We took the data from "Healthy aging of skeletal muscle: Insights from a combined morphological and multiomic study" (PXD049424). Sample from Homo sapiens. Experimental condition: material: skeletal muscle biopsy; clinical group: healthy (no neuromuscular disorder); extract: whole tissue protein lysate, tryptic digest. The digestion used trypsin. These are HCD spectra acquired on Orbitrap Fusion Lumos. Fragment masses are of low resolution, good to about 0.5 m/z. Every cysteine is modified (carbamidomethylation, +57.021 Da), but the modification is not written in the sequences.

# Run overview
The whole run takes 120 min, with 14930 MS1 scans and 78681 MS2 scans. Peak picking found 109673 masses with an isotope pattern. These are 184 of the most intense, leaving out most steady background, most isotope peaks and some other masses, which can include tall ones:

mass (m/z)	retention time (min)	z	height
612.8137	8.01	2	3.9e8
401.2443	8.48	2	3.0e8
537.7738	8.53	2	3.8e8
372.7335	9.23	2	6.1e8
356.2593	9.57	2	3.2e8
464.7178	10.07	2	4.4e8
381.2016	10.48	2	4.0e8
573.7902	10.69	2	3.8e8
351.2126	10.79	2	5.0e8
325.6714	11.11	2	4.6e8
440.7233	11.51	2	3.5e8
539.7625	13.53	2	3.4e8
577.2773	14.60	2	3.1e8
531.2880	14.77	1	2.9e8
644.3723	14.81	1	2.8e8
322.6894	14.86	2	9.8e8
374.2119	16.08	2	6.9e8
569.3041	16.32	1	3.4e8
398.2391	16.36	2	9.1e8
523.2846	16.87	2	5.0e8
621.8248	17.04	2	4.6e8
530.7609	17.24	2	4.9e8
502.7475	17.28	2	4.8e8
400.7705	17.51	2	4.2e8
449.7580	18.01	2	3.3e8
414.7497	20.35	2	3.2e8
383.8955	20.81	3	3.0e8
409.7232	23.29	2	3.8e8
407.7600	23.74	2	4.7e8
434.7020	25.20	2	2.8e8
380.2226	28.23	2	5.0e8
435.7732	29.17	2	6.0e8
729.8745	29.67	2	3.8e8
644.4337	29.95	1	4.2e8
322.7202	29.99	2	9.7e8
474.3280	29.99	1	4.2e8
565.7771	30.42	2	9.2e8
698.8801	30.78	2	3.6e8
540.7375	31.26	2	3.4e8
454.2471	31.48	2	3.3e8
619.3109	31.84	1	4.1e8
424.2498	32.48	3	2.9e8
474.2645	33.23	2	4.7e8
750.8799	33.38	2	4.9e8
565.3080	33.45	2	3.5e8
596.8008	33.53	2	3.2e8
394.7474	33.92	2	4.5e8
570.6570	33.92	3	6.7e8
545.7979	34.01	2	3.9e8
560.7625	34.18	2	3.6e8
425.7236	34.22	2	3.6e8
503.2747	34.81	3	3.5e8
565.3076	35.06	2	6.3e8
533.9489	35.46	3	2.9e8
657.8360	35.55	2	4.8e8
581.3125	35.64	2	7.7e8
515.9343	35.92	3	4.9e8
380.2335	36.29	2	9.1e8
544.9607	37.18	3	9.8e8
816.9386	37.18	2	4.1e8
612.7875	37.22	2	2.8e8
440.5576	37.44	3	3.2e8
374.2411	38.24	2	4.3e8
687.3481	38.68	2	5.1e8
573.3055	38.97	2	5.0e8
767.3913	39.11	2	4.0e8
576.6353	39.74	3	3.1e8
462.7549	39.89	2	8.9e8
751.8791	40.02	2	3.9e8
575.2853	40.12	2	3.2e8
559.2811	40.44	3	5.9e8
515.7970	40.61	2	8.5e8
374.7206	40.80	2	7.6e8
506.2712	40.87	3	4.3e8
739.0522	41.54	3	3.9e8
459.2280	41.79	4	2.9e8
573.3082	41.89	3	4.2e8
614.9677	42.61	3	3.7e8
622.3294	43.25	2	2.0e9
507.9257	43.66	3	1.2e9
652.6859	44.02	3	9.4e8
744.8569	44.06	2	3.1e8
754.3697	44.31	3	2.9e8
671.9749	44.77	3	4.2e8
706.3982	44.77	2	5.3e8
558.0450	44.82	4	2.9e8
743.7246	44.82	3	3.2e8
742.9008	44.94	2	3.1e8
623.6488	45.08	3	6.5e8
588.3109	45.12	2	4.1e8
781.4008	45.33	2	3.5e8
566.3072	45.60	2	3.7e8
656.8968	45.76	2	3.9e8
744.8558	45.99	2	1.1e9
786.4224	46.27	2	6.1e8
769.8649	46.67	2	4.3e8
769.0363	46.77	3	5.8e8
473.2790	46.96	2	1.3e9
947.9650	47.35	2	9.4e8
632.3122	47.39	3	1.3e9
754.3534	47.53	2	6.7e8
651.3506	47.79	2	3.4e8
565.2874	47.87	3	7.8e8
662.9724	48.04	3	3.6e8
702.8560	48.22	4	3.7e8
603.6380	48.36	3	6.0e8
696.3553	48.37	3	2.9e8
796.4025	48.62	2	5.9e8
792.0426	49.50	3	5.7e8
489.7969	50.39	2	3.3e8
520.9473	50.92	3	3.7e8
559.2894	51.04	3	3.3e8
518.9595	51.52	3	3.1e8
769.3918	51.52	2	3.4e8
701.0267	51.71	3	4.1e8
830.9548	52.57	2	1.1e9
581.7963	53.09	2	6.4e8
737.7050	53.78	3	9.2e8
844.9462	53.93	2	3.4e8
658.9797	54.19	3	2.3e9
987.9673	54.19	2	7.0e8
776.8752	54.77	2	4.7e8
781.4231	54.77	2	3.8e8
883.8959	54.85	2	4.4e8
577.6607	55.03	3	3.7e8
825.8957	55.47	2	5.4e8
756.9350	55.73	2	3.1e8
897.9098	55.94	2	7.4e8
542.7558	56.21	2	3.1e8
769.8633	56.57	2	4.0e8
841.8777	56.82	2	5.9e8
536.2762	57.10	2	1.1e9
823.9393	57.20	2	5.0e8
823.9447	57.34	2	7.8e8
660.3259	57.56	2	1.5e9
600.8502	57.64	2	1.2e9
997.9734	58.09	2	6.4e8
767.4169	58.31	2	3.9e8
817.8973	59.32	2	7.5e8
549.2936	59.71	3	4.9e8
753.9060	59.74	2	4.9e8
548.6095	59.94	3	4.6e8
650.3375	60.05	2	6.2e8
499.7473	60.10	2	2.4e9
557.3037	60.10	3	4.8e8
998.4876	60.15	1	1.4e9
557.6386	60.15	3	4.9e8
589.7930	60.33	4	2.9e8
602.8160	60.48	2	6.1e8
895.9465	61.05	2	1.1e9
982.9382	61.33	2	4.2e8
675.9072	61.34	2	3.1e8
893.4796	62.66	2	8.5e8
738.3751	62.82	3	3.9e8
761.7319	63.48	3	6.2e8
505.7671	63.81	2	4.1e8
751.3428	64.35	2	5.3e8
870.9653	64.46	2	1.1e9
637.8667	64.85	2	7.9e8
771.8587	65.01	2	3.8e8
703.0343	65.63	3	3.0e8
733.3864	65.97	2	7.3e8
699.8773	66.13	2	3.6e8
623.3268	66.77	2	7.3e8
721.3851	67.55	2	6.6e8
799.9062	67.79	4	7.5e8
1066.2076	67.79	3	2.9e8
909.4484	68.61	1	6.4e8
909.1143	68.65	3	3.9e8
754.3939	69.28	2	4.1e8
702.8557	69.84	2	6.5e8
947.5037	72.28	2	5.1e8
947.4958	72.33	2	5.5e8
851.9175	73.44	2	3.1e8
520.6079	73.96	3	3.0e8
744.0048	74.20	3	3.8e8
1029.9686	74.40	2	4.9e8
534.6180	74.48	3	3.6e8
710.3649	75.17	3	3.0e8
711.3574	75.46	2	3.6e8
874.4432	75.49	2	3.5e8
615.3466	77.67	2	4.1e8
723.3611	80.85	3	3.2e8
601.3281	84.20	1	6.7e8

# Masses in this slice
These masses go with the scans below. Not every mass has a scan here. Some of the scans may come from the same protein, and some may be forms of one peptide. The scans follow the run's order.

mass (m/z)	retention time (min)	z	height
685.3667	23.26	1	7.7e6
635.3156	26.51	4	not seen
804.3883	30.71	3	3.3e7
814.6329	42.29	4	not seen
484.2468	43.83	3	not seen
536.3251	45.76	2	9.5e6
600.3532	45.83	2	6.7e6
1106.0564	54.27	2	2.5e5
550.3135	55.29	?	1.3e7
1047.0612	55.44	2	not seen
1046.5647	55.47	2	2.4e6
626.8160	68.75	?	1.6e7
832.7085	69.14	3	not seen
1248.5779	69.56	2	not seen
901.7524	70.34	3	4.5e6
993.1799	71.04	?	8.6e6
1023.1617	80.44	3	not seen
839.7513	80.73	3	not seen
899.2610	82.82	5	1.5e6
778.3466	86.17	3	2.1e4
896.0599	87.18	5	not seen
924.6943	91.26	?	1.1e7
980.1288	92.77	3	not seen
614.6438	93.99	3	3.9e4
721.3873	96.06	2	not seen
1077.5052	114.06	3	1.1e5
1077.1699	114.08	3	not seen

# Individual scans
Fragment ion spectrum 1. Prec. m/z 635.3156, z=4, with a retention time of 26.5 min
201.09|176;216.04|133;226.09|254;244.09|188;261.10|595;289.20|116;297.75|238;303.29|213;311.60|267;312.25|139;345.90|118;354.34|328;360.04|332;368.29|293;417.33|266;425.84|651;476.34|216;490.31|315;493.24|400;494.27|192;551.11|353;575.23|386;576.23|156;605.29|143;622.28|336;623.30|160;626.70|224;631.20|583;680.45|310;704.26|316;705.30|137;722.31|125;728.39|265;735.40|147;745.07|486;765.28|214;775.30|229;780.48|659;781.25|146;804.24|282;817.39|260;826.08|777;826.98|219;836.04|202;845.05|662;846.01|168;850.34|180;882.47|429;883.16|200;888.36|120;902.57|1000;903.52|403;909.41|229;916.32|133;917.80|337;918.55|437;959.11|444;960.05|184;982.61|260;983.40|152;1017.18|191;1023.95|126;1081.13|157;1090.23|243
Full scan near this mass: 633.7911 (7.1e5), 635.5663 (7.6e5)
Potential peptides:
1. KVQHELDEAEERADIAESQVNK | 99%
From: Myosin-7 (MYH7, P12883) (or a close relative)
Peak labels: 261.10 -> y2, 360.04 -> y3, 575.23 -> y5, 704.26 -> y6, 775.30 -> y7, 888.36 -> y8, 680.45 -> y12^2+, 745.07 -> y13^2+, 780.48 -> y14^2+, 845.05 -> y15^2+, 902.57 -> y16^2+, 959.11 -> y17^2+, 1023.95 -> y18^2+, 804.24 -> y21^3+, 493.24 -> b4, 622.28 -> b5, 311.60 -> b5^2+, 735.40 -> b6, 368.29 -> b6^2+, 850.34 -> b7, 425.84 -> b7^2+, 490.31 -> b8^2+, 826.08 -> b14^2+, 551.11 -> b14^3+, 882.47 -> b15^2+, 917.80 -> b16^2+, 982.61 -> b17^2+, 1090.23 -> b19^2+, 244.09 -> y2-17, 836.04 -> y15-18^2+, 605.29 -> b5-17, 1081.13 -> b19-18^2+, 576.23 -> y5 isotope, 623.30 -> b5 isotope, 705.30 -> y6 isotope

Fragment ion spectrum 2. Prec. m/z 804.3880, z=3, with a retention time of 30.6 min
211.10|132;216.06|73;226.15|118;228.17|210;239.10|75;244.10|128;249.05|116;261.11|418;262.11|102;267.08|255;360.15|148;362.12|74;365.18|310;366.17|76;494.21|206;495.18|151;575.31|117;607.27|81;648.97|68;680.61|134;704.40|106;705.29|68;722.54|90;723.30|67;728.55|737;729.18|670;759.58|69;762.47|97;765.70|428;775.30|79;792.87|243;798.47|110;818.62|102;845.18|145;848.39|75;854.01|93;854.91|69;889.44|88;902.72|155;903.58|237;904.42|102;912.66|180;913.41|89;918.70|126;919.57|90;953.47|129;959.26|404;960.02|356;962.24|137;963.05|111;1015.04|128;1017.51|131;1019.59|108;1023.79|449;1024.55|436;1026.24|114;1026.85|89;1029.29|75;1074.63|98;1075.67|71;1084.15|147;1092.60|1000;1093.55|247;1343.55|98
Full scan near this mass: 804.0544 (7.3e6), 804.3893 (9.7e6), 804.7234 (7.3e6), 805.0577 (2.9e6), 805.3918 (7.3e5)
Potential peptides:
1. VQHELDEAEERADIAESQVNK as its M+1 isotope | 85%
From: Myosin-7 (MYH7, P12883) (or a close relative)
Peak labels: 261.11 -> y2, 360.15 -> y3, 575.31 -> y5, 775.30 -> y7, 1074.63 -> y10, 680.61 -> y12^2+, 902.72 -> y16^2+, 959.26 -> y17^2+, 1023.79 -> y18^2+, 728.55 -> y19^3+, 228.17 -> b2, 365.18 -> b3, 494.21 -> b4, 607.27 -> b5, 362.12 -> b6^2+, 818.62 -> b14^2+, 854.01 -> b15^2+, 918.70 -> b16^2+, 962.24 -> b17^2+, 1026.24 -> b18^2+, 244.10 -> y2-17, 211.10 -> b2-17, 704.40 -> y6 or b12^2+, 845.18 -> y15^2+ or b15-18^2+, 366.17 -> b3 isotope

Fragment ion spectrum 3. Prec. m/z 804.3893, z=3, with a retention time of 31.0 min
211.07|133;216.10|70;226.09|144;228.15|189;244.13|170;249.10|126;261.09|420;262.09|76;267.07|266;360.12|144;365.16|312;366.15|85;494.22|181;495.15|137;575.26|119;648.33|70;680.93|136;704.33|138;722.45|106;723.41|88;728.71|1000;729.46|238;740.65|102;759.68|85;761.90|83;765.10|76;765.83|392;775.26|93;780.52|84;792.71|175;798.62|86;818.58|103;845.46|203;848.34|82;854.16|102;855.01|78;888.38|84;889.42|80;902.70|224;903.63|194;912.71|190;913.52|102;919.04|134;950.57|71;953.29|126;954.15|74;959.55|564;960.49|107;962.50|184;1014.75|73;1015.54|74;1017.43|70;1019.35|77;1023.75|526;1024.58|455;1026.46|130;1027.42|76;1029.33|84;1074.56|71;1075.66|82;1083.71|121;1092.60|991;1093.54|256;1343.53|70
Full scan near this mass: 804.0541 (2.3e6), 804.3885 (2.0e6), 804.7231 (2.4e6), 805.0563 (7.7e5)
Potential peptides: no peptide assigned

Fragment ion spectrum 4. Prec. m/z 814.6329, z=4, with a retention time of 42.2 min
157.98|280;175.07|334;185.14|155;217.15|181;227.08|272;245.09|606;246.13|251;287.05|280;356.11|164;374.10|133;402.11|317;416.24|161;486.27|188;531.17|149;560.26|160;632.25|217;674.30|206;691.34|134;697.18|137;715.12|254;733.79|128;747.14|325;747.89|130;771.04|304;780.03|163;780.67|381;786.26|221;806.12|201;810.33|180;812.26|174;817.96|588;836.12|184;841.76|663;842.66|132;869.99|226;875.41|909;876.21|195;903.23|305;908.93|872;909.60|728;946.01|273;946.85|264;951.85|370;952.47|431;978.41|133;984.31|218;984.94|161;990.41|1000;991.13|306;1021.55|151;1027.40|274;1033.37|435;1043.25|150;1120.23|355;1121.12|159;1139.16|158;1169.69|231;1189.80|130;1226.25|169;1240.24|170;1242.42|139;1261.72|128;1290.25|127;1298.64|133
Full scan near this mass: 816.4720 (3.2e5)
Potential peptides:
1. GTQIEENPLEENILAGEAASQAGDSGNEAANR | 90%
From: Ankyrin repeat and IBR domain-containing protein 1 (ANKIB1, Q9P2G1)
Peak labels: 175.07 -> y1, 560.26 -> y5, 674.30 -> y6, 990.41 -> y10, 531.17 -> y11^2+, 951.85 -> y20^2+, 1242.42 -> y25^2+, 287.05 -> b3, 157.98 -> y1-17, 946.01 -> b18-18^2+, 810.33 -> precursor-18^4+

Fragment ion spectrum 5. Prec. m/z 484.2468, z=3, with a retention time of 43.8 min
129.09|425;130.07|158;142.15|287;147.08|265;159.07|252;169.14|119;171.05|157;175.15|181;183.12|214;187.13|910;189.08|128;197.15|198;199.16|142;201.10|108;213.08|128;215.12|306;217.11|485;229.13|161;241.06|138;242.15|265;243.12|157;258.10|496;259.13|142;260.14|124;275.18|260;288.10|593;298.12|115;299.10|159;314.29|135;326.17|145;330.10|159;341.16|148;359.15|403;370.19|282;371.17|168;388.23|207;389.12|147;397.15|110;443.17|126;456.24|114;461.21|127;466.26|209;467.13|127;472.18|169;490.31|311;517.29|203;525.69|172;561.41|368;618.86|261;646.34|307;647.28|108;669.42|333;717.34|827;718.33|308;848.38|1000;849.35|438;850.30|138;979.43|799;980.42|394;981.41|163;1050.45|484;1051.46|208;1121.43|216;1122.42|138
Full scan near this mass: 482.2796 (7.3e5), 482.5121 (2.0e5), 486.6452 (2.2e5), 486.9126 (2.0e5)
Potential peptides:
1. ITDAAMMAEELKK | 99%
From: Myosin-7 (MYH7, P12883) (or a close relative)
Peak labels: 147.08 -> y1, 275.18 -> y2, 388.23 -> y3, 517.29 -> y4, 646.34 -> y5, 717.34 -> y6, 359.15 -> y6^2+, 848.38 -> y7, 979.43 -> y8, 490.31 -> y8^2+, 1050.45 -> y9, 525.69 -> y9^2+, 1121.43 -> y10, 561.41 -> y10^2+, 618.86 -> y11^2+, 669.42 -> y12^2+, 215.12 -> b2, 330.10 -> b3, 472.18 -> b5, 129.09 -> y1-18, 258.10 -> y2-17, 370.19 -> y3-18, 197.15 -> b2-18, 187.13 -> a2, 647.28 -> y5 isotope, 718.33 -> y6 isotope, 849.35 -> y7 isotope, 980.42 -> y8 isotope, 1051.46 -> y9 isotope, 1122.42 -> y10 isotope

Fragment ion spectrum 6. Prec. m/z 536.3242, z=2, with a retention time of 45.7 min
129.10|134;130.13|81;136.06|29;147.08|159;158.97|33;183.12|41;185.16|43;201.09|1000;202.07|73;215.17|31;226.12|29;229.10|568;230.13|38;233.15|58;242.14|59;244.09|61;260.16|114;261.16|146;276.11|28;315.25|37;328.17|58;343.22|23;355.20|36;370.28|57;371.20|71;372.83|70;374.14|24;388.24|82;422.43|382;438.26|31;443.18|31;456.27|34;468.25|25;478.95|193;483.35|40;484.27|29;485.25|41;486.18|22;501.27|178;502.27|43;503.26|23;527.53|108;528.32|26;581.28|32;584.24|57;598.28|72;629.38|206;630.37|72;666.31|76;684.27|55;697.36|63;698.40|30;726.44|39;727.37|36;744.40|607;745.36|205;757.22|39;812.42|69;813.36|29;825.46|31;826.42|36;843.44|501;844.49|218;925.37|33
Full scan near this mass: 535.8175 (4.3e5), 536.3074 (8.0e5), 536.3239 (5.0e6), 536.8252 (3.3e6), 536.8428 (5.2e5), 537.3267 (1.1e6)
Potential peptides:
1. DLVDKLQLK | 99%
From: Myosin-7 (MYH7, P12883) (or a close relative)
Peak labels: 147.08 -> y1, 260.16 -> y2, 388.24 -> y3, 501.27 -> y4, 629.38 -> y5, 744.40 -> y6, 843.44 -> y7, 422.43 -> y7^2+, 478.95 -> y8^2+, 229.10 -> b2, 328.17 -> b3, 443.18 -> b4, 684.27 -> b6, 812.42 -> b7, 129.10 -> y1-18, 242.14 -> y2-18, 370.28 -> y3-18, 371.20 -> y3-17, 726.44 -> y6-18, 825.46 -> y7-18, 666.31 -> b6-18, 201.09 -> a2, 527.53 -> precursor-18^2+, 502.27 -> y4 isotope, 630.37 -> y5 isotope, 745.36 -> y6 isotope, 813.36 -> b7 isotope, 844.49 -> y7 isotope

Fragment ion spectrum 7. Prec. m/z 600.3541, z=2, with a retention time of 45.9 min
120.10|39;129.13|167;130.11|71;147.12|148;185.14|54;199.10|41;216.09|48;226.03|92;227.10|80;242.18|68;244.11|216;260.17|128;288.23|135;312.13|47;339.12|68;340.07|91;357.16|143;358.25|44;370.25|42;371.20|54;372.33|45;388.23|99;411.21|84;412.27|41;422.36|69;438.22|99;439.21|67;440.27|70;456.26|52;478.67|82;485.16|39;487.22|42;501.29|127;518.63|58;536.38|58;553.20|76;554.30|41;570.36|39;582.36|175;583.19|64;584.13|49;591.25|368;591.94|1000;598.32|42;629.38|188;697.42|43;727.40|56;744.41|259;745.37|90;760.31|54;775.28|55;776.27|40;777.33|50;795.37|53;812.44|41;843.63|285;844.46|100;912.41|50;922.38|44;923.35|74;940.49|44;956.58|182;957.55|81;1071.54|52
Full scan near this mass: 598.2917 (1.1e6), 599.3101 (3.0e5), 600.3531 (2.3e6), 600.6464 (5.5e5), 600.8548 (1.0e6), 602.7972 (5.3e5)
Against scan 6, the neutral mass is about 128.06 Da heavier. Recurring here: scan 6's y2, y3, y4, y5, y6, y7, y7^2+ and y8^2+. Moved by the same mass: that scan's b2 to 357.16 (b3 here), b3 to 456.26 (b4 here), b6 to 812.44 (b7 here), b7 to 940.49 (b8 here).
Potential peptides:
1. QDLVDKLQLK | 99%
From: Myosin-7 (MYH7, P12883) (or a close relative)
Peak labels: 147.12 -> y1, 260.17 -> y2, 388.23 -> y3, 501.29 -> y4, 629.38 -> y5, 744.41 -> y6, 843.63 -> y7, 422.36 -> y7^2+, 956.58 -> y8, 478.67 -> y8^2+, 1071.54 -> y9, 536.38 -> y9^2+, 244.11 -> b2, 357.16 -> b3, 456.26 -> b4, 812.44 -> b7, 940.49 -> b8, 129.13 -> y1-18, 242.18 -> y2-18, 370.25 -> y3-18, 371.20 -> y3-17, 727.40 -> y6-17, 226.03 -> b2-18, 339.12 -> b3-18, 340.07 -> b3-17, 438.22 -> b4-18, 553.20 -> b5-18, 795.37 -> b7-17, 922.38 -> b8-18, 216.09 -> a2, 591.25 -> precursor-18^2+, 358.25 -> b3 isotope, 745.37 -> y6 isotope, 844.46 -> y7 isotope, 957.55 -> y8 isotope

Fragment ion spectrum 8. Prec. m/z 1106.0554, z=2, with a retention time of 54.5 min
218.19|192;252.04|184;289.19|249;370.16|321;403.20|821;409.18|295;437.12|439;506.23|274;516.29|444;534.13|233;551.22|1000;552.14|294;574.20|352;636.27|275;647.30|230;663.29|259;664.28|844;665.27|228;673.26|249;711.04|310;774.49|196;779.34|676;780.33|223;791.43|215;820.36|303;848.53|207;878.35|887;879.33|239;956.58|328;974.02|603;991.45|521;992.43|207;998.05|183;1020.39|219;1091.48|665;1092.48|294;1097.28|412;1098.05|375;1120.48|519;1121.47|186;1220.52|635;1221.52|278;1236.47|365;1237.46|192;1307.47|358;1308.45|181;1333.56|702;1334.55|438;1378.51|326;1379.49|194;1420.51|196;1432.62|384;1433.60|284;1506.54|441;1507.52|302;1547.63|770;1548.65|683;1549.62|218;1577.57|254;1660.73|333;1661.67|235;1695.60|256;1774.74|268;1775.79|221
Potential peptides:
1. LGEHNIDVLEGNEQFINAAK | 99%
From: Trypsin (P00761, Sus scrofa), a common contaminant
Peak labels: 218.19 -> y2, 289.19 -> y3, 403.20 -> y4, 516.29 -> y5, 663.29 -> y6, 791.43 -> y7, 1091.48 -> y10, 1220.52 -> y11, 1333.56 -> y12, 1432.62 -> y13, 1547.63 -> y14, 774.49 -> y14^2+, 1660.73 -> y15, 1774.74 -> y16, 956.58 -> y17^2+, 437.12 -> b4, 551.22 -> b5, 664.28 -> b6, 779.34 -> b7, 878.35 -> b8, 991.45 -> b9, 1120.48 -> b10, 1420.51 -> b13, 711.04 -> b13^2+, 1695.60 -> b15, 848.53 -> b15^2+, 534.13 -> b5-17, 647.30 -> b6-17, 409.18 -> a4, 636.27 -> a6, 1097.28 -> precursor-18^2+, 552.14 -> b5 isotope, 665.27 -> b6 isotope, 780.33 -> b7 isotope, 879.33 -> b8 isotope, 992.43 -> b9 isotope, 1092.48 -> y10 isotope, 1121.47 -> b10 isotope, 1221.52 -> y11 isotope, 1334.55 -> y12 isotope, 1433.60 -> y13 isotope, 1661.67 -> y15 isotope, 1775.79 -> y16 isotope

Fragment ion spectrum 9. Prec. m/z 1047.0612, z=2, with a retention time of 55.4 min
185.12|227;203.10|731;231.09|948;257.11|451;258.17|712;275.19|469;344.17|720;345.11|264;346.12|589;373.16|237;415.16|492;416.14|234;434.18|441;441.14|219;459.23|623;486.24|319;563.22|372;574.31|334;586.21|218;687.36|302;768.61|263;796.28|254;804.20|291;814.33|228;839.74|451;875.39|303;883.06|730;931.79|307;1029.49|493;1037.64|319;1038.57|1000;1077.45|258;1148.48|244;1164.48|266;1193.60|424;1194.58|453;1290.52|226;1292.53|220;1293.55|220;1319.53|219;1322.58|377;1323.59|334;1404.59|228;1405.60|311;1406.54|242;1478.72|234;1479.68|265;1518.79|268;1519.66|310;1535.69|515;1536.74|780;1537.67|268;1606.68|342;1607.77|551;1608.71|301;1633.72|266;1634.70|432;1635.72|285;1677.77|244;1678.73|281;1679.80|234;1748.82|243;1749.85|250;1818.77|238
Potential peptides:
1. MVLAAAGGVEHQQ(deam)LLDLAQK | 45%
2. MVLAAAGGVEHQ(deam)QLLDLAQK | 25%
3. MVLAAAGGVEHQQLLDLAQK as its M+1 isotope | 10%
From: Cytochrome b-c1 complex subunit 1, mitochondrial (UQCRC1, P31930), if the peptide is right
Peak labels for the leading candidate: 275.19 -> y2, 346.12 -> y3, 459.23 -> y4, 574.31 -> y5, 687.36 -> y6, 1194.58 -> y10, 1323.59 -> y11, 1479.68 -> y13, 1536.74 -> y14, 1607.77 -> y15, 1678.73 -> y16, 839.74 -> y16^2+, 1749.85 -> y17, 875.39 -> y17^2+, 231.09 -> b2, 344.17 -> b3, 415.16 -> b4, 486.24 -> b5, 1164.48 -> b12, 1293.55 -> b13, 1519.66 -> b15, 1634.70 -> b16, 1818.77 -> b18, 257.11 -> y2-18, 441.14 -> y4-18, 1404.59 -> y12-18, 1518.79 -> y14-18, 203.10 -> a2, 586.21 -> a7, 1537.67 -> y14 isotope, 1608.71 -> y15 isotope, 1635.72 -> b16 isotope, 1679.80 -> y16 isotope

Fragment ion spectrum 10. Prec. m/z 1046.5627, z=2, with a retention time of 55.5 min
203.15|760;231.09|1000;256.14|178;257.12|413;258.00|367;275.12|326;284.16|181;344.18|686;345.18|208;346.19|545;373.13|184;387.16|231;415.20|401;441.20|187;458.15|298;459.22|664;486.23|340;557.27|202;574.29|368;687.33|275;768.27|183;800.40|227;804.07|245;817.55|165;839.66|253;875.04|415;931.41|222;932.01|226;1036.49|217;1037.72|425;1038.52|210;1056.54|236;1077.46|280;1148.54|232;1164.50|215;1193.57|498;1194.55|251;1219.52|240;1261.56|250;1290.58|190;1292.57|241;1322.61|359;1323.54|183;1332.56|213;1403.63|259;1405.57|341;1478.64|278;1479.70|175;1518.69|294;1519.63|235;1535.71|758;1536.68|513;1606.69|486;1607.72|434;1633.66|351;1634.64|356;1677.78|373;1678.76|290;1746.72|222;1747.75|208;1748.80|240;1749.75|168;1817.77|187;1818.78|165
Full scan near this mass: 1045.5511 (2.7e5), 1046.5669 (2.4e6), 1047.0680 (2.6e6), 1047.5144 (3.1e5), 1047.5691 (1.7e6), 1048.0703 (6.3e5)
Potential peptides:
1. MVLAAAGGVEHQQLLDLAQK | 99%
From: Cytochrome b-c1 complex subunit 1, mitochondrial (UQCRC1, P31930)
Peak labels: 275.12 -> y2, 346.19 -> y3, 459.22 -> y4, 574.29 -> y5, 687.33 -> y6, 800.40 -> y7, 1056.54 -> y9, 1193.57 -> y10, 1322.61 -> y11, 1478.64 -> y13, 1535.71 -> y14, 768.27 -> y14^2+, 1606.69 -> y15, 804.07 -> y15^2+, 1677.78 -> y16, 839.66 -> y16^2+, 875.04 -> y17^2+, 931.41 -> y18^2+, 231.09 -> b2, 344.18 -> b3, 415.20 -> b4, 486.23 -> b5, 557.27 -> b6, 1036.49 -> b11, 1164.50 -> b12, 1292.57 -> b13, 1405.57 -> b14, 1518.69 -> b15, 1633.66 -> b16, 817.55 -> b16^2+, 1746.72 -> b17, 1817.77 -> b18, 257.12 -> y2-18, 441.20 -> y4-18, 1403.63 -> y12-18, 203.15 -> a2, 387.16 -> a4, 458.15 -> a5, 1037.72 -> precursor-18^2+, 1194.55 -> y10 isotope, 1323.54 -> y11 isotope, 1479.70 -> y13 isotope, 1519.63 -> b15 isotope, 1536.68 -> y14 isotope, 1607.72 -> y15 isotope, 1634.64 -> b16 isotope, 1678.76 -> y16 isotope, 1747.75 -> b17 isotope, 1818.78 -> b18 isotope

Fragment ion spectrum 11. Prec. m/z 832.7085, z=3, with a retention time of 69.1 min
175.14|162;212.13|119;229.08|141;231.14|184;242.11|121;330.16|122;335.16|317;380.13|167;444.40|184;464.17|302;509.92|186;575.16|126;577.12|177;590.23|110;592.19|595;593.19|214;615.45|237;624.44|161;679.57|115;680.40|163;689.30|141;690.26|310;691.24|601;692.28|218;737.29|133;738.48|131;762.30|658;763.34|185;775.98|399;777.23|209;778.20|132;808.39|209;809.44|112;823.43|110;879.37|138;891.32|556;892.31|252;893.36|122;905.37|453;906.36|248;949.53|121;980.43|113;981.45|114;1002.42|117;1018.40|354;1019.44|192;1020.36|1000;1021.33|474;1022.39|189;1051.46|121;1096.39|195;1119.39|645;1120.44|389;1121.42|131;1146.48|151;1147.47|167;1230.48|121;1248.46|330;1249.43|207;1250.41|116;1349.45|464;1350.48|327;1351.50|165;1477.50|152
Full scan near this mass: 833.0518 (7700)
Potential peptides:
1. KM(ox)DADLSQLQ(deam)TEVEEAVQECR | 30%
2. KM(ox)DADLSQ(deam)LQTEVEEAVQECR | 30%
3. KM(ox)DADLSQLQTEVEEAVQECR as its M+1 isotope | 25%
From: Myosin-7 (MYH7, P12883)
Peak labels for the leading candidate: 175.14 -> y1, 335.16 -> y2, 464.17 -> y3, 592.19 -> y4, 691.24 -> y5, 762.30 -> y6, 891.32 -> y7, 1020.36 -> y8, 1119.39 -> y9, 1349.45 -> y11, 577.12 -> b5, 690.26 -> b6, 777.23 -> b7, 905.37 -> b8, 1018.40 -> b9, 509.92 -> b9^2+, 1147.47 -> b10, 689.30 -> b12^2+, 575.16 -> y4-17, 1002.42 -> y8-18, 680.40 -> b12-18^2+, 1230.48 -> b11-18 or y10-18, 1248.46 -> y10 or b11, 593.19 -> y4 isotope, 692.28 -> y5 isotope, 763.34 -> y6 isotope, 778.20 -> b7 isotope, 892.31 -> y7 isotope, 906.36 -> b8 isotope, 1019.44 -> b9 isotope, 1021.33 -> y8 isotope, 1120.44 -> y9 isotope, 1350.48 -> y11 isotope

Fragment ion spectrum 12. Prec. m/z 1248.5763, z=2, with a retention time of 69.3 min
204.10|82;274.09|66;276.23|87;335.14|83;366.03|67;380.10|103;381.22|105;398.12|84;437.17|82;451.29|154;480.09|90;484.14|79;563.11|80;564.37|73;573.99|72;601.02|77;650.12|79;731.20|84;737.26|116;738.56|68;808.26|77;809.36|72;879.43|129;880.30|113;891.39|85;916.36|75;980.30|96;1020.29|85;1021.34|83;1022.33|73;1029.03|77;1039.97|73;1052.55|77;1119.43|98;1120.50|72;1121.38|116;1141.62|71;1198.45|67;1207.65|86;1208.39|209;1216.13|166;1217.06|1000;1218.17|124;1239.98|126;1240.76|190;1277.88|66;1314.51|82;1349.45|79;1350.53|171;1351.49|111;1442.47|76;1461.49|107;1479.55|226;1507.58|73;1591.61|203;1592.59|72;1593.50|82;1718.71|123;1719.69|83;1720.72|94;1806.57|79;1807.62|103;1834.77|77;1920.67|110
Potential peptides:
1. KM(ox)DADLSQLQTEVEEAVQECR as its M+1 isotope | 40%
2. KM(ox)DADLSQLQTEVEEAVQ(deam)ECR | 5%
3. KM(ox)DADLSQLQ(deam)TEVEEAVQECR | 5%
From: Myosin-7 (MYH7, P12883), if the peptide is right
Peak labels for the leading candidate: 335.14 -> y2, 891.39 -> y7, 1020.29 -> y8, 1119.43 -> y9, 1349.45 -> y11, 1718.71 -> y14, 276.23 -> b2, 738.56 -> b13^2+, 1239.98 -> precursor-17^2+, 1120.50 -> y9 isotope, 1719.69 -> y14 isotope

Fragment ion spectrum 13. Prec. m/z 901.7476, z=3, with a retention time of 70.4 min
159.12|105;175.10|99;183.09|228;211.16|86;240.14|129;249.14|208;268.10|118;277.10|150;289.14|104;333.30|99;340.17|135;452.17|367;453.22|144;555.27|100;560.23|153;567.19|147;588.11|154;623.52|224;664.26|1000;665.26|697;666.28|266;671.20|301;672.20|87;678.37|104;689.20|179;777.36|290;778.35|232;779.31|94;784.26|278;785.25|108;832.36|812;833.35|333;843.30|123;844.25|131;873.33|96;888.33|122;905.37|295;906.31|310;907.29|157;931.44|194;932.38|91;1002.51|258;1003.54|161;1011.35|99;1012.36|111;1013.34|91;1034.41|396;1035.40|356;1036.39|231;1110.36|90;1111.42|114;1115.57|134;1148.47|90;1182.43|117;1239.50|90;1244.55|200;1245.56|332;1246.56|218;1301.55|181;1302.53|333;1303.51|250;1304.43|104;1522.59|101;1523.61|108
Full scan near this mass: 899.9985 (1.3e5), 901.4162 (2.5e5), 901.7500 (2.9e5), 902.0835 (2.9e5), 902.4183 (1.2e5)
Potential peptides:
1. YIYDQCPAVAGYGPIEQ(deam)LPDYNR | 60%
2. YIYDQ(deam)CPAVAGYGPIEQLPDYNR | 15%
The peaks do not settle the modification site.
From: Cytochrome b-c1 complex subunit 1, mitochondrial (UQCRC1, P31930), if the peptide is right
Peak labels for the leading candidate: 175.10 -> y1, 289.14 -> y2, 452.17 -> y3, 567.19 -> y4, 664.26 -> y5, 777.36 -> y6, 906.31 -> y7, 1035.40 -> y8, 1148.47 -> y9, 1245.56 -> y10, 623.52 -> y10^2+, 1302.53 -> y11, 1522.59 -> y13, 931.44 -> y17^2+, 277.10 -> b2, 555.27 -> b4, 843.30 -> b6, 1011.35 -> b8, 1110.36 -> b9, 888.33 -> y7-18, 249.14 -> a2, 453.22 -> y3 isotope, 907.29 -> y7 isotope, 1036.39 -> y8 isotope, 1246.56 -> y10 isotope, 1303.51 -> y11 isotope, 1523.61 -> y13 isotope

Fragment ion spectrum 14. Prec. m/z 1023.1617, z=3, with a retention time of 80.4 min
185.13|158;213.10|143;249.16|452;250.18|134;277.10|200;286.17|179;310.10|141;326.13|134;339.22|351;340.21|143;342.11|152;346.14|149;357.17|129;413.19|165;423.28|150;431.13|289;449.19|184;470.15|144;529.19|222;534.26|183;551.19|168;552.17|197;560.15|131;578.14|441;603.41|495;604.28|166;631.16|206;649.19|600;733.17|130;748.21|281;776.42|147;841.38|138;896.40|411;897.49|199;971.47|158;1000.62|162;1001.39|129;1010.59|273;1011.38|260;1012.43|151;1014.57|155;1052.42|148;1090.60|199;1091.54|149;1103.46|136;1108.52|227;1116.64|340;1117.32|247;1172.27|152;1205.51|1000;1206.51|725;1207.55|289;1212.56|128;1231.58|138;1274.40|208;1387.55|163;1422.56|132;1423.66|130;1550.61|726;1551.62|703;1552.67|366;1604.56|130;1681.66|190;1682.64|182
Potential peptides:
1. YLGDASVEPDPLQMPTFPPDYGFPERK as its M+1 isotope | 90%
From: NADH dehydrogenase [ubiquinone] 1 beta subcomplex subunit 7 (NDUFB7, P17568)
Peak labels: 529.19 -> y4, 896.40 -> y7, 1011.38 -> y8, 1108.52 -> y9, 1205.51 -> y10, 603.41 -> y10^2+, 1550.61 -> y13, 1681.66 -> y14, 841.38 -> y14^2+, 1010.59 -> y17^2+, 1116.64 -> y19^2+, 1274.40 -> y22^2+, 277.10 -> b2, 449.19 -> b4, 286.17 -> y2-17, 431.13 -> b4-18, 249.16 -> a2, 897.49 -> y7 isotope, 1012.43 -> y8 isotope, 1206.51 -> y10 isotope, 1551.62 -> y13 isotope, 1682.64 -> y14 isotope

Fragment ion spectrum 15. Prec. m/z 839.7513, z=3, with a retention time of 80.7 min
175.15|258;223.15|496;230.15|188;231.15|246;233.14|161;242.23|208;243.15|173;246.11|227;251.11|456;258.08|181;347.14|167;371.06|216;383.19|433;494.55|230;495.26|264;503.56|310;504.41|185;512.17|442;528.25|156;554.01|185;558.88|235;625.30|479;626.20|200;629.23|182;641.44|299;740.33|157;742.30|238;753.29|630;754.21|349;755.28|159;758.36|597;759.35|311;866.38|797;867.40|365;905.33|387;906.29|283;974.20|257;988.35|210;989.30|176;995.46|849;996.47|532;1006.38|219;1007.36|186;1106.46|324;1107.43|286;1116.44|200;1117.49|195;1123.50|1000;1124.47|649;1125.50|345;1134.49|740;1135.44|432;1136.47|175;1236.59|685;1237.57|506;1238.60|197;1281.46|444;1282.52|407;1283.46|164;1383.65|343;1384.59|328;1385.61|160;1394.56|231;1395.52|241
Potential peptides:
1. HLNYTEFTQFLQELQLEHAR | 99%
From: Electrogenic aspartate/glutamate antiporter SLC25A12, mitochondrial (SLC25A12, O75746)
Peak labels: 175.15 -> y1, 246.11 -> y2, 383.19 -> y3, 512.17 -> y4, 625.30 -> y5, 753.29 -> y6, 866.38 -> y7, 995.46 -> y8, 1123.50 -> y9, 1236.59 -> y10, 1383.65 -> y11, 251.11 -> b2, 528.25 -> b4, 629.23 -> b5, 758.36 -> b6, 905.33 -> b7, 1006.38 -> b8, 1134.49 -> b9, 1281.46 -> b10, 641.44 -> b10^2+, 1394.56 -> b11, 233.14 -> b2-18, 347.14 -> b3-18, 740.33 -> b6-18, 988.35 -> b8-18, 1116.44 -> b9-18, 223.15 -> a2, 1106.46 -> y9-17 or a9, 626.20 -> y5 isotope, 754.21 -> y6 isotope, 759.35 -> b6 isotope, 867.40 -> y7 isotope, 906.29 -> b7 isotope, 996.47 -> y8 isotope, 1124.47 -> y9 isotope, 1135.44 -> b9 isotope, 1237.57 -> y10 isotope, 1282.52 -> b10 isotope, 1384.59 -> y11 isotope, 1395.52 -> b11 isotope

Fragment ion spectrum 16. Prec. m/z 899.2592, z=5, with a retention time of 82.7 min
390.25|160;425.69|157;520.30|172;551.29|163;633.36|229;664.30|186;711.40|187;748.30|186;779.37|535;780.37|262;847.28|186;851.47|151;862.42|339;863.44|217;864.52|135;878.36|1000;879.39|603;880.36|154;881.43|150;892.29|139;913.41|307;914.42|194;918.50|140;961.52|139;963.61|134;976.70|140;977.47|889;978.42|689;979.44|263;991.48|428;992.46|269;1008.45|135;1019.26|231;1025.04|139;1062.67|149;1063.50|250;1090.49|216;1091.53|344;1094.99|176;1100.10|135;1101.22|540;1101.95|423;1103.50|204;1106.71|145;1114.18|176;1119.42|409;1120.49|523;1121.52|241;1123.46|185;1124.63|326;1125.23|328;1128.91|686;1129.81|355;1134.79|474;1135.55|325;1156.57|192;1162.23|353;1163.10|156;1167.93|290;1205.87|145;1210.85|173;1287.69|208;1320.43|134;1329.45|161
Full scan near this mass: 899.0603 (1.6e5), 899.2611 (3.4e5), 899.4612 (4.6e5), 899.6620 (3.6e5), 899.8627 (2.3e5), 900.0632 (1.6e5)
Potential peptides:
1. LGEHNIDVLEGNEQFINAAKIITHPNFN(deam)GNTLDNDIM(ox)LIK | 35%
2. LGEHNIDVLEGNEQFINAAKIITHPNFNGNTLDNDIM(ox)LIK as its M+1 isotope | 25%
3. LGEHNIDVLEGNEQFINAAKIITHPN(deam)FNGNTLDNDIM(ox)LIK | 5%
4. LGEHNIDVLEGNEQFINAAKIITHPNFNGNTLDN(deam)DIM(ox)LIK | 5%
From: Trypsin (P00761, Sus scrofa), a common contaminant, if the peptide is right
Peak labels for the leading candidate: 520.30 -> y4, 633.36 -> y5, 748.30 -> y6, 862.42 -> y7, 977.47 -> y8, 1090.49 -> y9, 918.50 -> y16^2+, 1125.23 -> y30^3+, 551.29 -> b5, 664.30 -> b6, 779.37 -> b7, 390.25 -> b7^2+, 878.36 -> b8, 991.48 -> b9, 1120.49 -> b10, 1329.45 -> b24^2+, 1063.50 -> b29^3+, 1101.22 -> b30^3+, 1103.50 -> b10-17, 780.37 -> b7 isotope, 863.44 -> y7 isotope, 879.39 -> b8 isotope, 978.42 -> y8 isotope, 992.46 -> b9 isotope, 1121.52 -> b10 isotope

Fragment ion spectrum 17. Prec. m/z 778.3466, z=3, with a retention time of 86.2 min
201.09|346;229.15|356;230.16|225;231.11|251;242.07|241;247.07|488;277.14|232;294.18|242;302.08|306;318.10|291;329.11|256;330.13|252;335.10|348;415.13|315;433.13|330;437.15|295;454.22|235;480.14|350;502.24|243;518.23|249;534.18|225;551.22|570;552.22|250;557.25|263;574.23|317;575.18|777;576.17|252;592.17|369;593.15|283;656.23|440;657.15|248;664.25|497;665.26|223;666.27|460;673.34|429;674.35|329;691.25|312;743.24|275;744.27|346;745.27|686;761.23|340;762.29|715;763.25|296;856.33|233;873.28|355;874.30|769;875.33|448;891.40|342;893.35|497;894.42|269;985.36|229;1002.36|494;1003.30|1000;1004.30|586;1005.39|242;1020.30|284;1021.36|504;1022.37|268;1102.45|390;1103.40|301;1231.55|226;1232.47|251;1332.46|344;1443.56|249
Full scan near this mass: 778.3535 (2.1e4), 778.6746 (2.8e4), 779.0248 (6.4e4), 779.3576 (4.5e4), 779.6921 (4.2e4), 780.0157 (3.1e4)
Potential peptides: unknown

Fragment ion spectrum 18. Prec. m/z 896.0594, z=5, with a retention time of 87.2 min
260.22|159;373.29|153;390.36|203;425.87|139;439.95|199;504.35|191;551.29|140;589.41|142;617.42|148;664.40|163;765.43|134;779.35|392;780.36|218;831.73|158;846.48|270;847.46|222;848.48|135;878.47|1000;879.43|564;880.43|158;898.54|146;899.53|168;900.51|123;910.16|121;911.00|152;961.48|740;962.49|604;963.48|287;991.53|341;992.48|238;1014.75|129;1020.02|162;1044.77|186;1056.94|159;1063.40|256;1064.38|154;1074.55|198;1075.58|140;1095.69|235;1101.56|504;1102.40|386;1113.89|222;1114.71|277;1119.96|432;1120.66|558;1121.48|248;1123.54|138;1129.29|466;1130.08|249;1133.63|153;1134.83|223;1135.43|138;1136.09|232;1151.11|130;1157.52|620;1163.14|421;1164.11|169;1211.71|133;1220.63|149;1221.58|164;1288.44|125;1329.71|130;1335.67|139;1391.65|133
Potential peptides:
1. LGEHNIDVLEGNEQFIN(deam)AAKIITHPNFNGNTLDNDIMLIK | 30%
2. LGEHNIDVLEGNEQFINAAKIITHPNFNGNTLDNDIMLIK as its M+1 isotope | 20%
3. LGEHNIDVLEGNEQFINAAKIITHPNFN(deam)GNTLDNDIMLIK | 10%
4. LGEHNIDVLEGN(deam)EQFINAAKIITHPNFNGNTLDNDIMLIK | 10%
From: Trypsin (P00761, Sus scrofa), a common contaminant, if the peptide is right
Peak labels for the leading candidate: 260.22 -> y2, 373.29 -> y3, 504.35 -> y4, 617.42 -> y5, 846.48 -> y7, 961.48 -> y8, 1074.55 -> y9, 910.16 -> y16^2+, 1119.96 -> y30^3+, 551.29 -> b5, 664.40 -> b6, 779.35 -> b7, 390.36 -> b7^2+, 878.47 -> b8, 439.95 -> b8^2+, 991.53 -> b9, 1120.66 -> b10, 589.41 -> b11^2+, 1101.56 -> b30^3+, 1329.71 -> b24^2+ or y12-17, 780.36 -> b7 isotope, 879.43 -> b8 isotope, 992.48 -> b9 isotope, 1075.58 -> y9 isotope, 1121.48 -> b10 isotope

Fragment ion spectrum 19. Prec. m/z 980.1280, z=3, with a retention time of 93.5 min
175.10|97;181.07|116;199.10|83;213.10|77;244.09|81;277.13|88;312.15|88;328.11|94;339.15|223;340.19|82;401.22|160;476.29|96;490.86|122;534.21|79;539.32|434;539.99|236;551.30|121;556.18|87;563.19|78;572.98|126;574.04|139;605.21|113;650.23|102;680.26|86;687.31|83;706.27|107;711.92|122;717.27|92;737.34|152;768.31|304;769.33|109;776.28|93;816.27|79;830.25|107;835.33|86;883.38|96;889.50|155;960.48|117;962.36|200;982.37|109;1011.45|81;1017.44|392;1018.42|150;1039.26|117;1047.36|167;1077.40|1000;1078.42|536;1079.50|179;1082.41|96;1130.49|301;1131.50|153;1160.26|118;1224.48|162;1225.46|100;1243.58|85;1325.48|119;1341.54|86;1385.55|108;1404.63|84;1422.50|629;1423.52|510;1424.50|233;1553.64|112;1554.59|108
Potential peptides:
1. YLGDASVEPDPLQMPTFPPDYGFPER | 99%
From: NADH dehydrogenase [ubiquinone] 1 beta subcomplex subunit 7 (NDUFB7, P17568)
Peak labels: 175.10 -> y1, 401.22 -> y3, 605.21 -> y5, 768.31 -> y6, 883.38 -> y7, 490.86 -> y8^2+, 1077.40 -> y9, 539.32 -> y9^2+, 1224.48 -> y10, 1325.48 -> y11, 1422.50 -> y12, 711.92 -> y12^2+, 1553.64 -> y13, 277.13 -> b2, 706.27 -> b7, 835.33 -> b8, 1047.36 -> b10, 1385.55 -> b13, 962.36 -> y8-18, 1404.63 -> y12-18, 769.33 -> y6 isotope, 1078.42 -> y9 isotope, 1225.46 -> y10 isotope, 1423.52 -> y12 isotope, 1554.59 -> y13 isotope

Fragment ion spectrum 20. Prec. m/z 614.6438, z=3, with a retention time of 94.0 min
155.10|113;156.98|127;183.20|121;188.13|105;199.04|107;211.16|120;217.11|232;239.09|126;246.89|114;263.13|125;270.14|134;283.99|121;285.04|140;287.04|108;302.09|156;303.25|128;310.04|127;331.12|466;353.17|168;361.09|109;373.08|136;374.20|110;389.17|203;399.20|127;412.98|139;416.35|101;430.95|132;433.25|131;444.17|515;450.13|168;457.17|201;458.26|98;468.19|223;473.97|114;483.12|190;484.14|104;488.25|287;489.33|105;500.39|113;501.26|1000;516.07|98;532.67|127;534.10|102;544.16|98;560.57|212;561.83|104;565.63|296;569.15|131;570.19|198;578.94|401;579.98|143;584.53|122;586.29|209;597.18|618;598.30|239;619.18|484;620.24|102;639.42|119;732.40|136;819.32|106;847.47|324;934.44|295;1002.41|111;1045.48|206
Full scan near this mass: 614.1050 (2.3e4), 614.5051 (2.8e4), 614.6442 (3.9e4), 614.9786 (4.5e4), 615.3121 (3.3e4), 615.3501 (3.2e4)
Potential peptides:
1. SGMISGLDFSDIMVTIR | 90%
From: Electrogenic aspartate/glutamate antiporter SLC25A12, mitochondrial (SLC25A12, O75746)
Peak labels: 488.25 -> y4, 619.18 -> y5, 732.40 -> y6, 847.47 -> y7, 934.44 -> y8, 468.19 -> y8^2+, 270.14 -> y2-18, 361.09 -> a4, 389.17 -> y3 or b4, 489.33 -> y4 isotope, 620.24 -> y5 isotope

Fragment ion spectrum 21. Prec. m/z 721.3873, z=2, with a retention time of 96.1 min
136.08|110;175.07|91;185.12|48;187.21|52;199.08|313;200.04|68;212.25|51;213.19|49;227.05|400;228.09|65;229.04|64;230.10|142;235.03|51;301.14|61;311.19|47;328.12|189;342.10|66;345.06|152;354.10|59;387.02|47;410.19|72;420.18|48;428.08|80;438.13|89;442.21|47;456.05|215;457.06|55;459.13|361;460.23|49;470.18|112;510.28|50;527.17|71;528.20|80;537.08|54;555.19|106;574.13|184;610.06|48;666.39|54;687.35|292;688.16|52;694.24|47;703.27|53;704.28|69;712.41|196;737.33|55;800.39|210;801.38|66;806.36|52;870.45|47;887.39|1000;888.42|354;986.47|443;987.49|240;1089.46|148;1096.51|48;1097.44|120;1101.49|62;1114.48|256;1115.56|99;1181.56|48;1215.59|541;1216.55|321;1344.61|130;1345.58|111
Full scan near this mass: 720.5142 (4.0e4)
Potential peptides:
1. PETQVSLLDNGLR | 99%
From: Cytochrome b-c1 complex subunit 1, mitochondrial (UQCRC1, P31930)
Peak labels: 175.07 -> y1, 345.06 -> y3, 459.13 -> y4, 574.13 -> y5, 687.35 -> y6, 800.39 -> y7, 887.39 -> y8, 986.47 -> y9, 1114.48 -> y10, 1215.59 -> y11, 1344.61 -> y12, 227.05 -> b2, 456.05 -> b4, 555.19 -> b5, 1097.44 -> b10, 442.21 -> y4-17, 870.45 -> y8-17, 1096.51 -> y10-18, 438.13 -> b4-18, 537.08 -> b5-18, 737.33 -> b7-18, 199.08 -> a2, 428.08 -> a4, 527.17 -> a5, 328.12 -> b3 or y3-17, 712.41 -> precursor-18^2+, 457.06 -> b4 isotope, 460.23 -> y4 isotope, 688.16 -> y6 isotope, 801.38 -> y7 isotope, 888.42 -> y8 isotope, 987.49 -> y9 isotope, 1115.56 -> y10 isotope, 1216.55 -> y11 isotope, 1345.58 -> y12 isotope

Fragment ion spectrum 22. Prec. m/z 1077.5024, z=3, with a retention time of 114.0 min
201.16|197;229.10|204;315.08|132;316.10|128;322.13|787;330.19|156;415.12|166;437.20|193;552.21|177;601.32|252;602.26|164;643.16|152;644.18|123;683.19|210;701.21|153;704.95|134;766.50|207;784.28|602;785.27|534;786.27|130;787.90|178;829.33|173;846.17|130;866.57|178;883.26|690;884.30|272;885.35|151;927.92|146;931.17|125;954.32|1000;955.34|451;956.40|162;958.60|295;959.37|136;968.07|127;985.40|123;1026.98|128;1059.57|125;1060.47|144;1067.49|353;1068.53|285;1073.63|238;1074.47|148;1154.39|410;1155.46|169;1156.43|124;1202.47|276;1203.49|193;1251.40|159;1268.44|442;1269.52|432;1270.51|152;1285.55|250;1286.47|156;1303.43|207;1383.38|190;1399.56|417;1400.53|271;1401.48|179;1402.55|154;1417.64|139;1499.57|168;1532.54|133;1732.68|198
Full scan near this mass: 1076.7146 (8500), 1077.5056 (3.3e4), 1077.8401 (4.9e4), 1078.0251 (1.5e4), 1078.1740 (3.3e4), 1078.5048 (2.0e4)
Potential peptides:
1. KMDLIDLEDETIDAEVMNSLAVTMDDFR as its M+1 isotope | 60%
2. KMDLIDLEDETIDAEVMN(deam)SLAVTMDDFR | 20%
The 1 Da shift has two readings: isotope or deamidation.
From: Transitional endoplasmic reticulum ATPase (VCP, P55072), if the peptide is right
Peak labels for the leading candidate: 322.13 -> y2, 437.20 -> y3, 552.21 -> y4, 683.19 -> y5, 784.28 -> y6, 883.26 -> y7, 954.32 -> y8, 1067.49 -> y9, 1154.39 -> y10, 1268.44 -> y11, 1399.56 -> y12, 601.32 -> b5, 829.33 -> b7, 415.12 -> b7^2+, 958.60 -> b8, 1202.47 -> b10, 1303.43 -> b11, 766.50 -> b13^2+, 866.57 -> b15^2+, 1251.40 -> y11-17, 1285.55 -> b11-18, 1073.63 -> b9 or b19-17^2+, 884.30 -> y7 isotope, 955.34 -> y8 isotope, 1068.53 -> y9 isotope, 1155.46 -> y10 isotope, 1203.49 -> b10 isotope, 1269.52 -> y11 isotope, 1286.47 -> b11-18 isotope, 1400.53 -> y12 isotope

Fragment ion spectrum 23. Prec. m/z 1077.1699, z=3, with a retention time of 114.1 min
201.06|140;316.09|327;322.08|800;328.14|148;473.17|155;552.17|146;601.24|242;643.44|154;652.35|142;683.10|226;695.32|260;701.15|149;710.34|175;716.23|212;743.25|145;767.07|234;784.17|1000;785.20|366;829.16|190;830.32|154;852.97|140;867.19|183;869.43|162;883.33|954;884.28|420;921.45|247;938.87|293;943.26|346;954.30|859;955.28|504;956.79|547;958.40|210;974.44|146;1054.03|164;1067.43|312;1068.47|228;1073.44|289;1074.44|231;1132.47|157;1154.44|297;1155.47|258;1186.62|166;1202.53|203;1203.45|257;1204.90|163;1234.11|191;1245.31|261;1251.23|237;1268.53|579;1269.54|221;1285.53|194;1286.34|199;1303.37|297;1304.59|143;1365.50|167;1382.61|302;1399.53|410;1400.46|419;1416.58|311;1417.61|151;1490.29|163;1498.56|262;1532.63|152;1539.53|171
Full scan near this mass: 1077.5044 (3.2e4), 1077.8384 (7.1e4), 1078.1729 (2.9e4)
Potential peptides:
1. KMDLIDLEDETIDAEVMNSLAVTMDDFR | 99%
From: Transitional endoplasmic reticulum ATPase (VCP, P55072)
Peak labels: 322.08 -> y2, 552.17 -> y4, 683.10 -> y5, 784.17 -> y6, 883.33 -> y7, 954.30 -> y8, 1067.43 -> y9, 1154.44 -> y10, 1268.53 -> y11, 1399.53 -> y12, 1498.56 -> y13, 601.24 -> b5, 716.23 -> b6, 958.40 -> b8, 1073.44 -> b9, 1202.53 -> b10, 1303.37 -> b11, 652.35 -> b11^2+, 1416.58 -> b12, 1285.53 -> b11-18, 785.20 -> y6 isotope, 884.28 -> y7 isotope, 955.28 -> y8 isotope, 1068.47 -> y9 isotope, 1074.44 -> b9 isotope, 1155.47 -> y10 isotope, 1269.54 -> y11 isotope, 1400.46 -> y12 isotope, 1417.61 -> b12 isotope

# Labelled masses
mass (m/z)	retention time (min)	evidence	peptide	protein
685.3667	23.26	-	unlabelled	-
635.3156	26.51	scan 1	KVQHELDEAEERADIAESQVNK	MYH7 (or a close relative)
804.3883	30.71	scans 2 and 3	VQHELDEAEERADIAESQVNK as its M+1 isotope	MYH7 (or a close relative)
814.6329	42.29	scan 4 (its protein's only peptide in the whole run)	GTQIEENPLEENILAGEAASQAGDSGNEAANR	ANKIB1 (rests on one peptide)
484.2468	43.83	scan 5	ITDAAMMAEELKK	MYH7 (or a close relative)
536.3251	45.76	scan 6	DLVDKLQLK	MYH7 (or a close relative)
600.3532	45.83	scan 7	QDLVDKLQLK	MYH7 (or a close relative)
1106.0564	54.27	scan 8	LGEHNIDVLEGNEQFINAAK	Trypsin (P00761) of Sus scrofa, a contaminant
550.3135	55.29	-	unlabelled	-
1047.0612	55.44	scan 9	MVLAAAGGVEHQQ(deam)LLDLAQK (only a guess)	UQCRC1, if the peptide is right
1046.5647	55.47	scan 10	MVLAAAGGVEHQQLLDLAQK	UQCRC1
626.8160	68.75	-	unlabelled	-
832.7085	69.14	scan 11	KM(ox)DADLSQLQ(deam)TEVEEAVQECR (modification uncertain)	MYH7
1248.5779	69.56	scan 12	KM(ox)DADLSQLQTEVEEAVQECR as its M+1 isotope (only a guess)	MYH7, if the peptide is right
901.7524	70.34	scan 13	YIYDQCPAVAGYGPIEQ(deam)LPDYNR (uncertain)	UQCRC1, if the peptide is right
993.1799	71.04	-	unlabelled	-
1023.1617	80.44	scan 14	YLGDASVEPDPLQMPTFPPDYGFPERK as its M+1 isotope	NDUFB7
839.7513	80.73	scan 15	HLNYTEFTQFLQELQLEHAR	SLC25A12
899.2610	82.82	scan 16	LGEHNIDVLEGNEQFINAAKIITHPNFN(deam)GNTLDNDIM(ox)LIK (only a guess)	Trypsin (P00761) of Sus scrofa, a contaminant, if the peptide is right
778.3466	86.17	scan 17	unlabelled	-
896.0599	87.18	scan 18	LGEHNIDVLEGNEQFIN(deam)AAKIITHPNFNGNTLDNDIMLIK (only a guess)	Trypsin (P00761) of Sus scrofa, a contaminant, if the peptide is right
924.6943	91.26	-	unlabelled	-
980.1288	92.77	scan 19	YLGDASVEPDPLQMPTFPPDYGFPER	NDUFB7
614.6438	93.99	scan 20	SGMISGLDFSDIMVTIR	SLC25A12
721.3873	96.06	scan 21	PETQVSLLDNGLR	UQCRC1
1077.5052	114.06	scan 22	KMDLIDLEDETIDAEVMNSLAVTMDDFR as its M+1 isotope (uncertain)	VCP, if the peptide is right
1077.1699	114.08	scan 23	KMDLIDLEDETIDAEVMNSLAVTMDDFR	VCP

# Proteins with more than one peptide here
- Scans 1, 2, 5, 6, 7 and 11: 6 peptides of Myosin-7 (MYH7, P12883). These scans cover residues 1729-1749, 1759-1771, 1865-1874 and 1898-1919 of its 1935 residues. 5 of the peptides could also come from a close relative. Scan 12 may belong here too.
- Scans 10 and 21: 2 peptides of Cytochrome b-c1 complex subunit 1, mitochondrial (UQCRC1, P31930). These scans cover residues 46-58 and 229-248 of its 480 residues. Scans 9 and 13 may belong here too.
- Scans 14 and 19: 2 peptides of NADH dehydrogenase [ubiquinone] 1 beta subcomplex subunit 7 (NDUFB7, P17568). These scans cover residues 9-35 of its 137 residues.
- Scans 15 and 20: 2 peptides of Electrogenic aspartate/glutamate antiporter SLC25A12, mitochondrial (SLC25A12, O75746). These scans cover residues 144-163 and 174-190 of its 678 residues.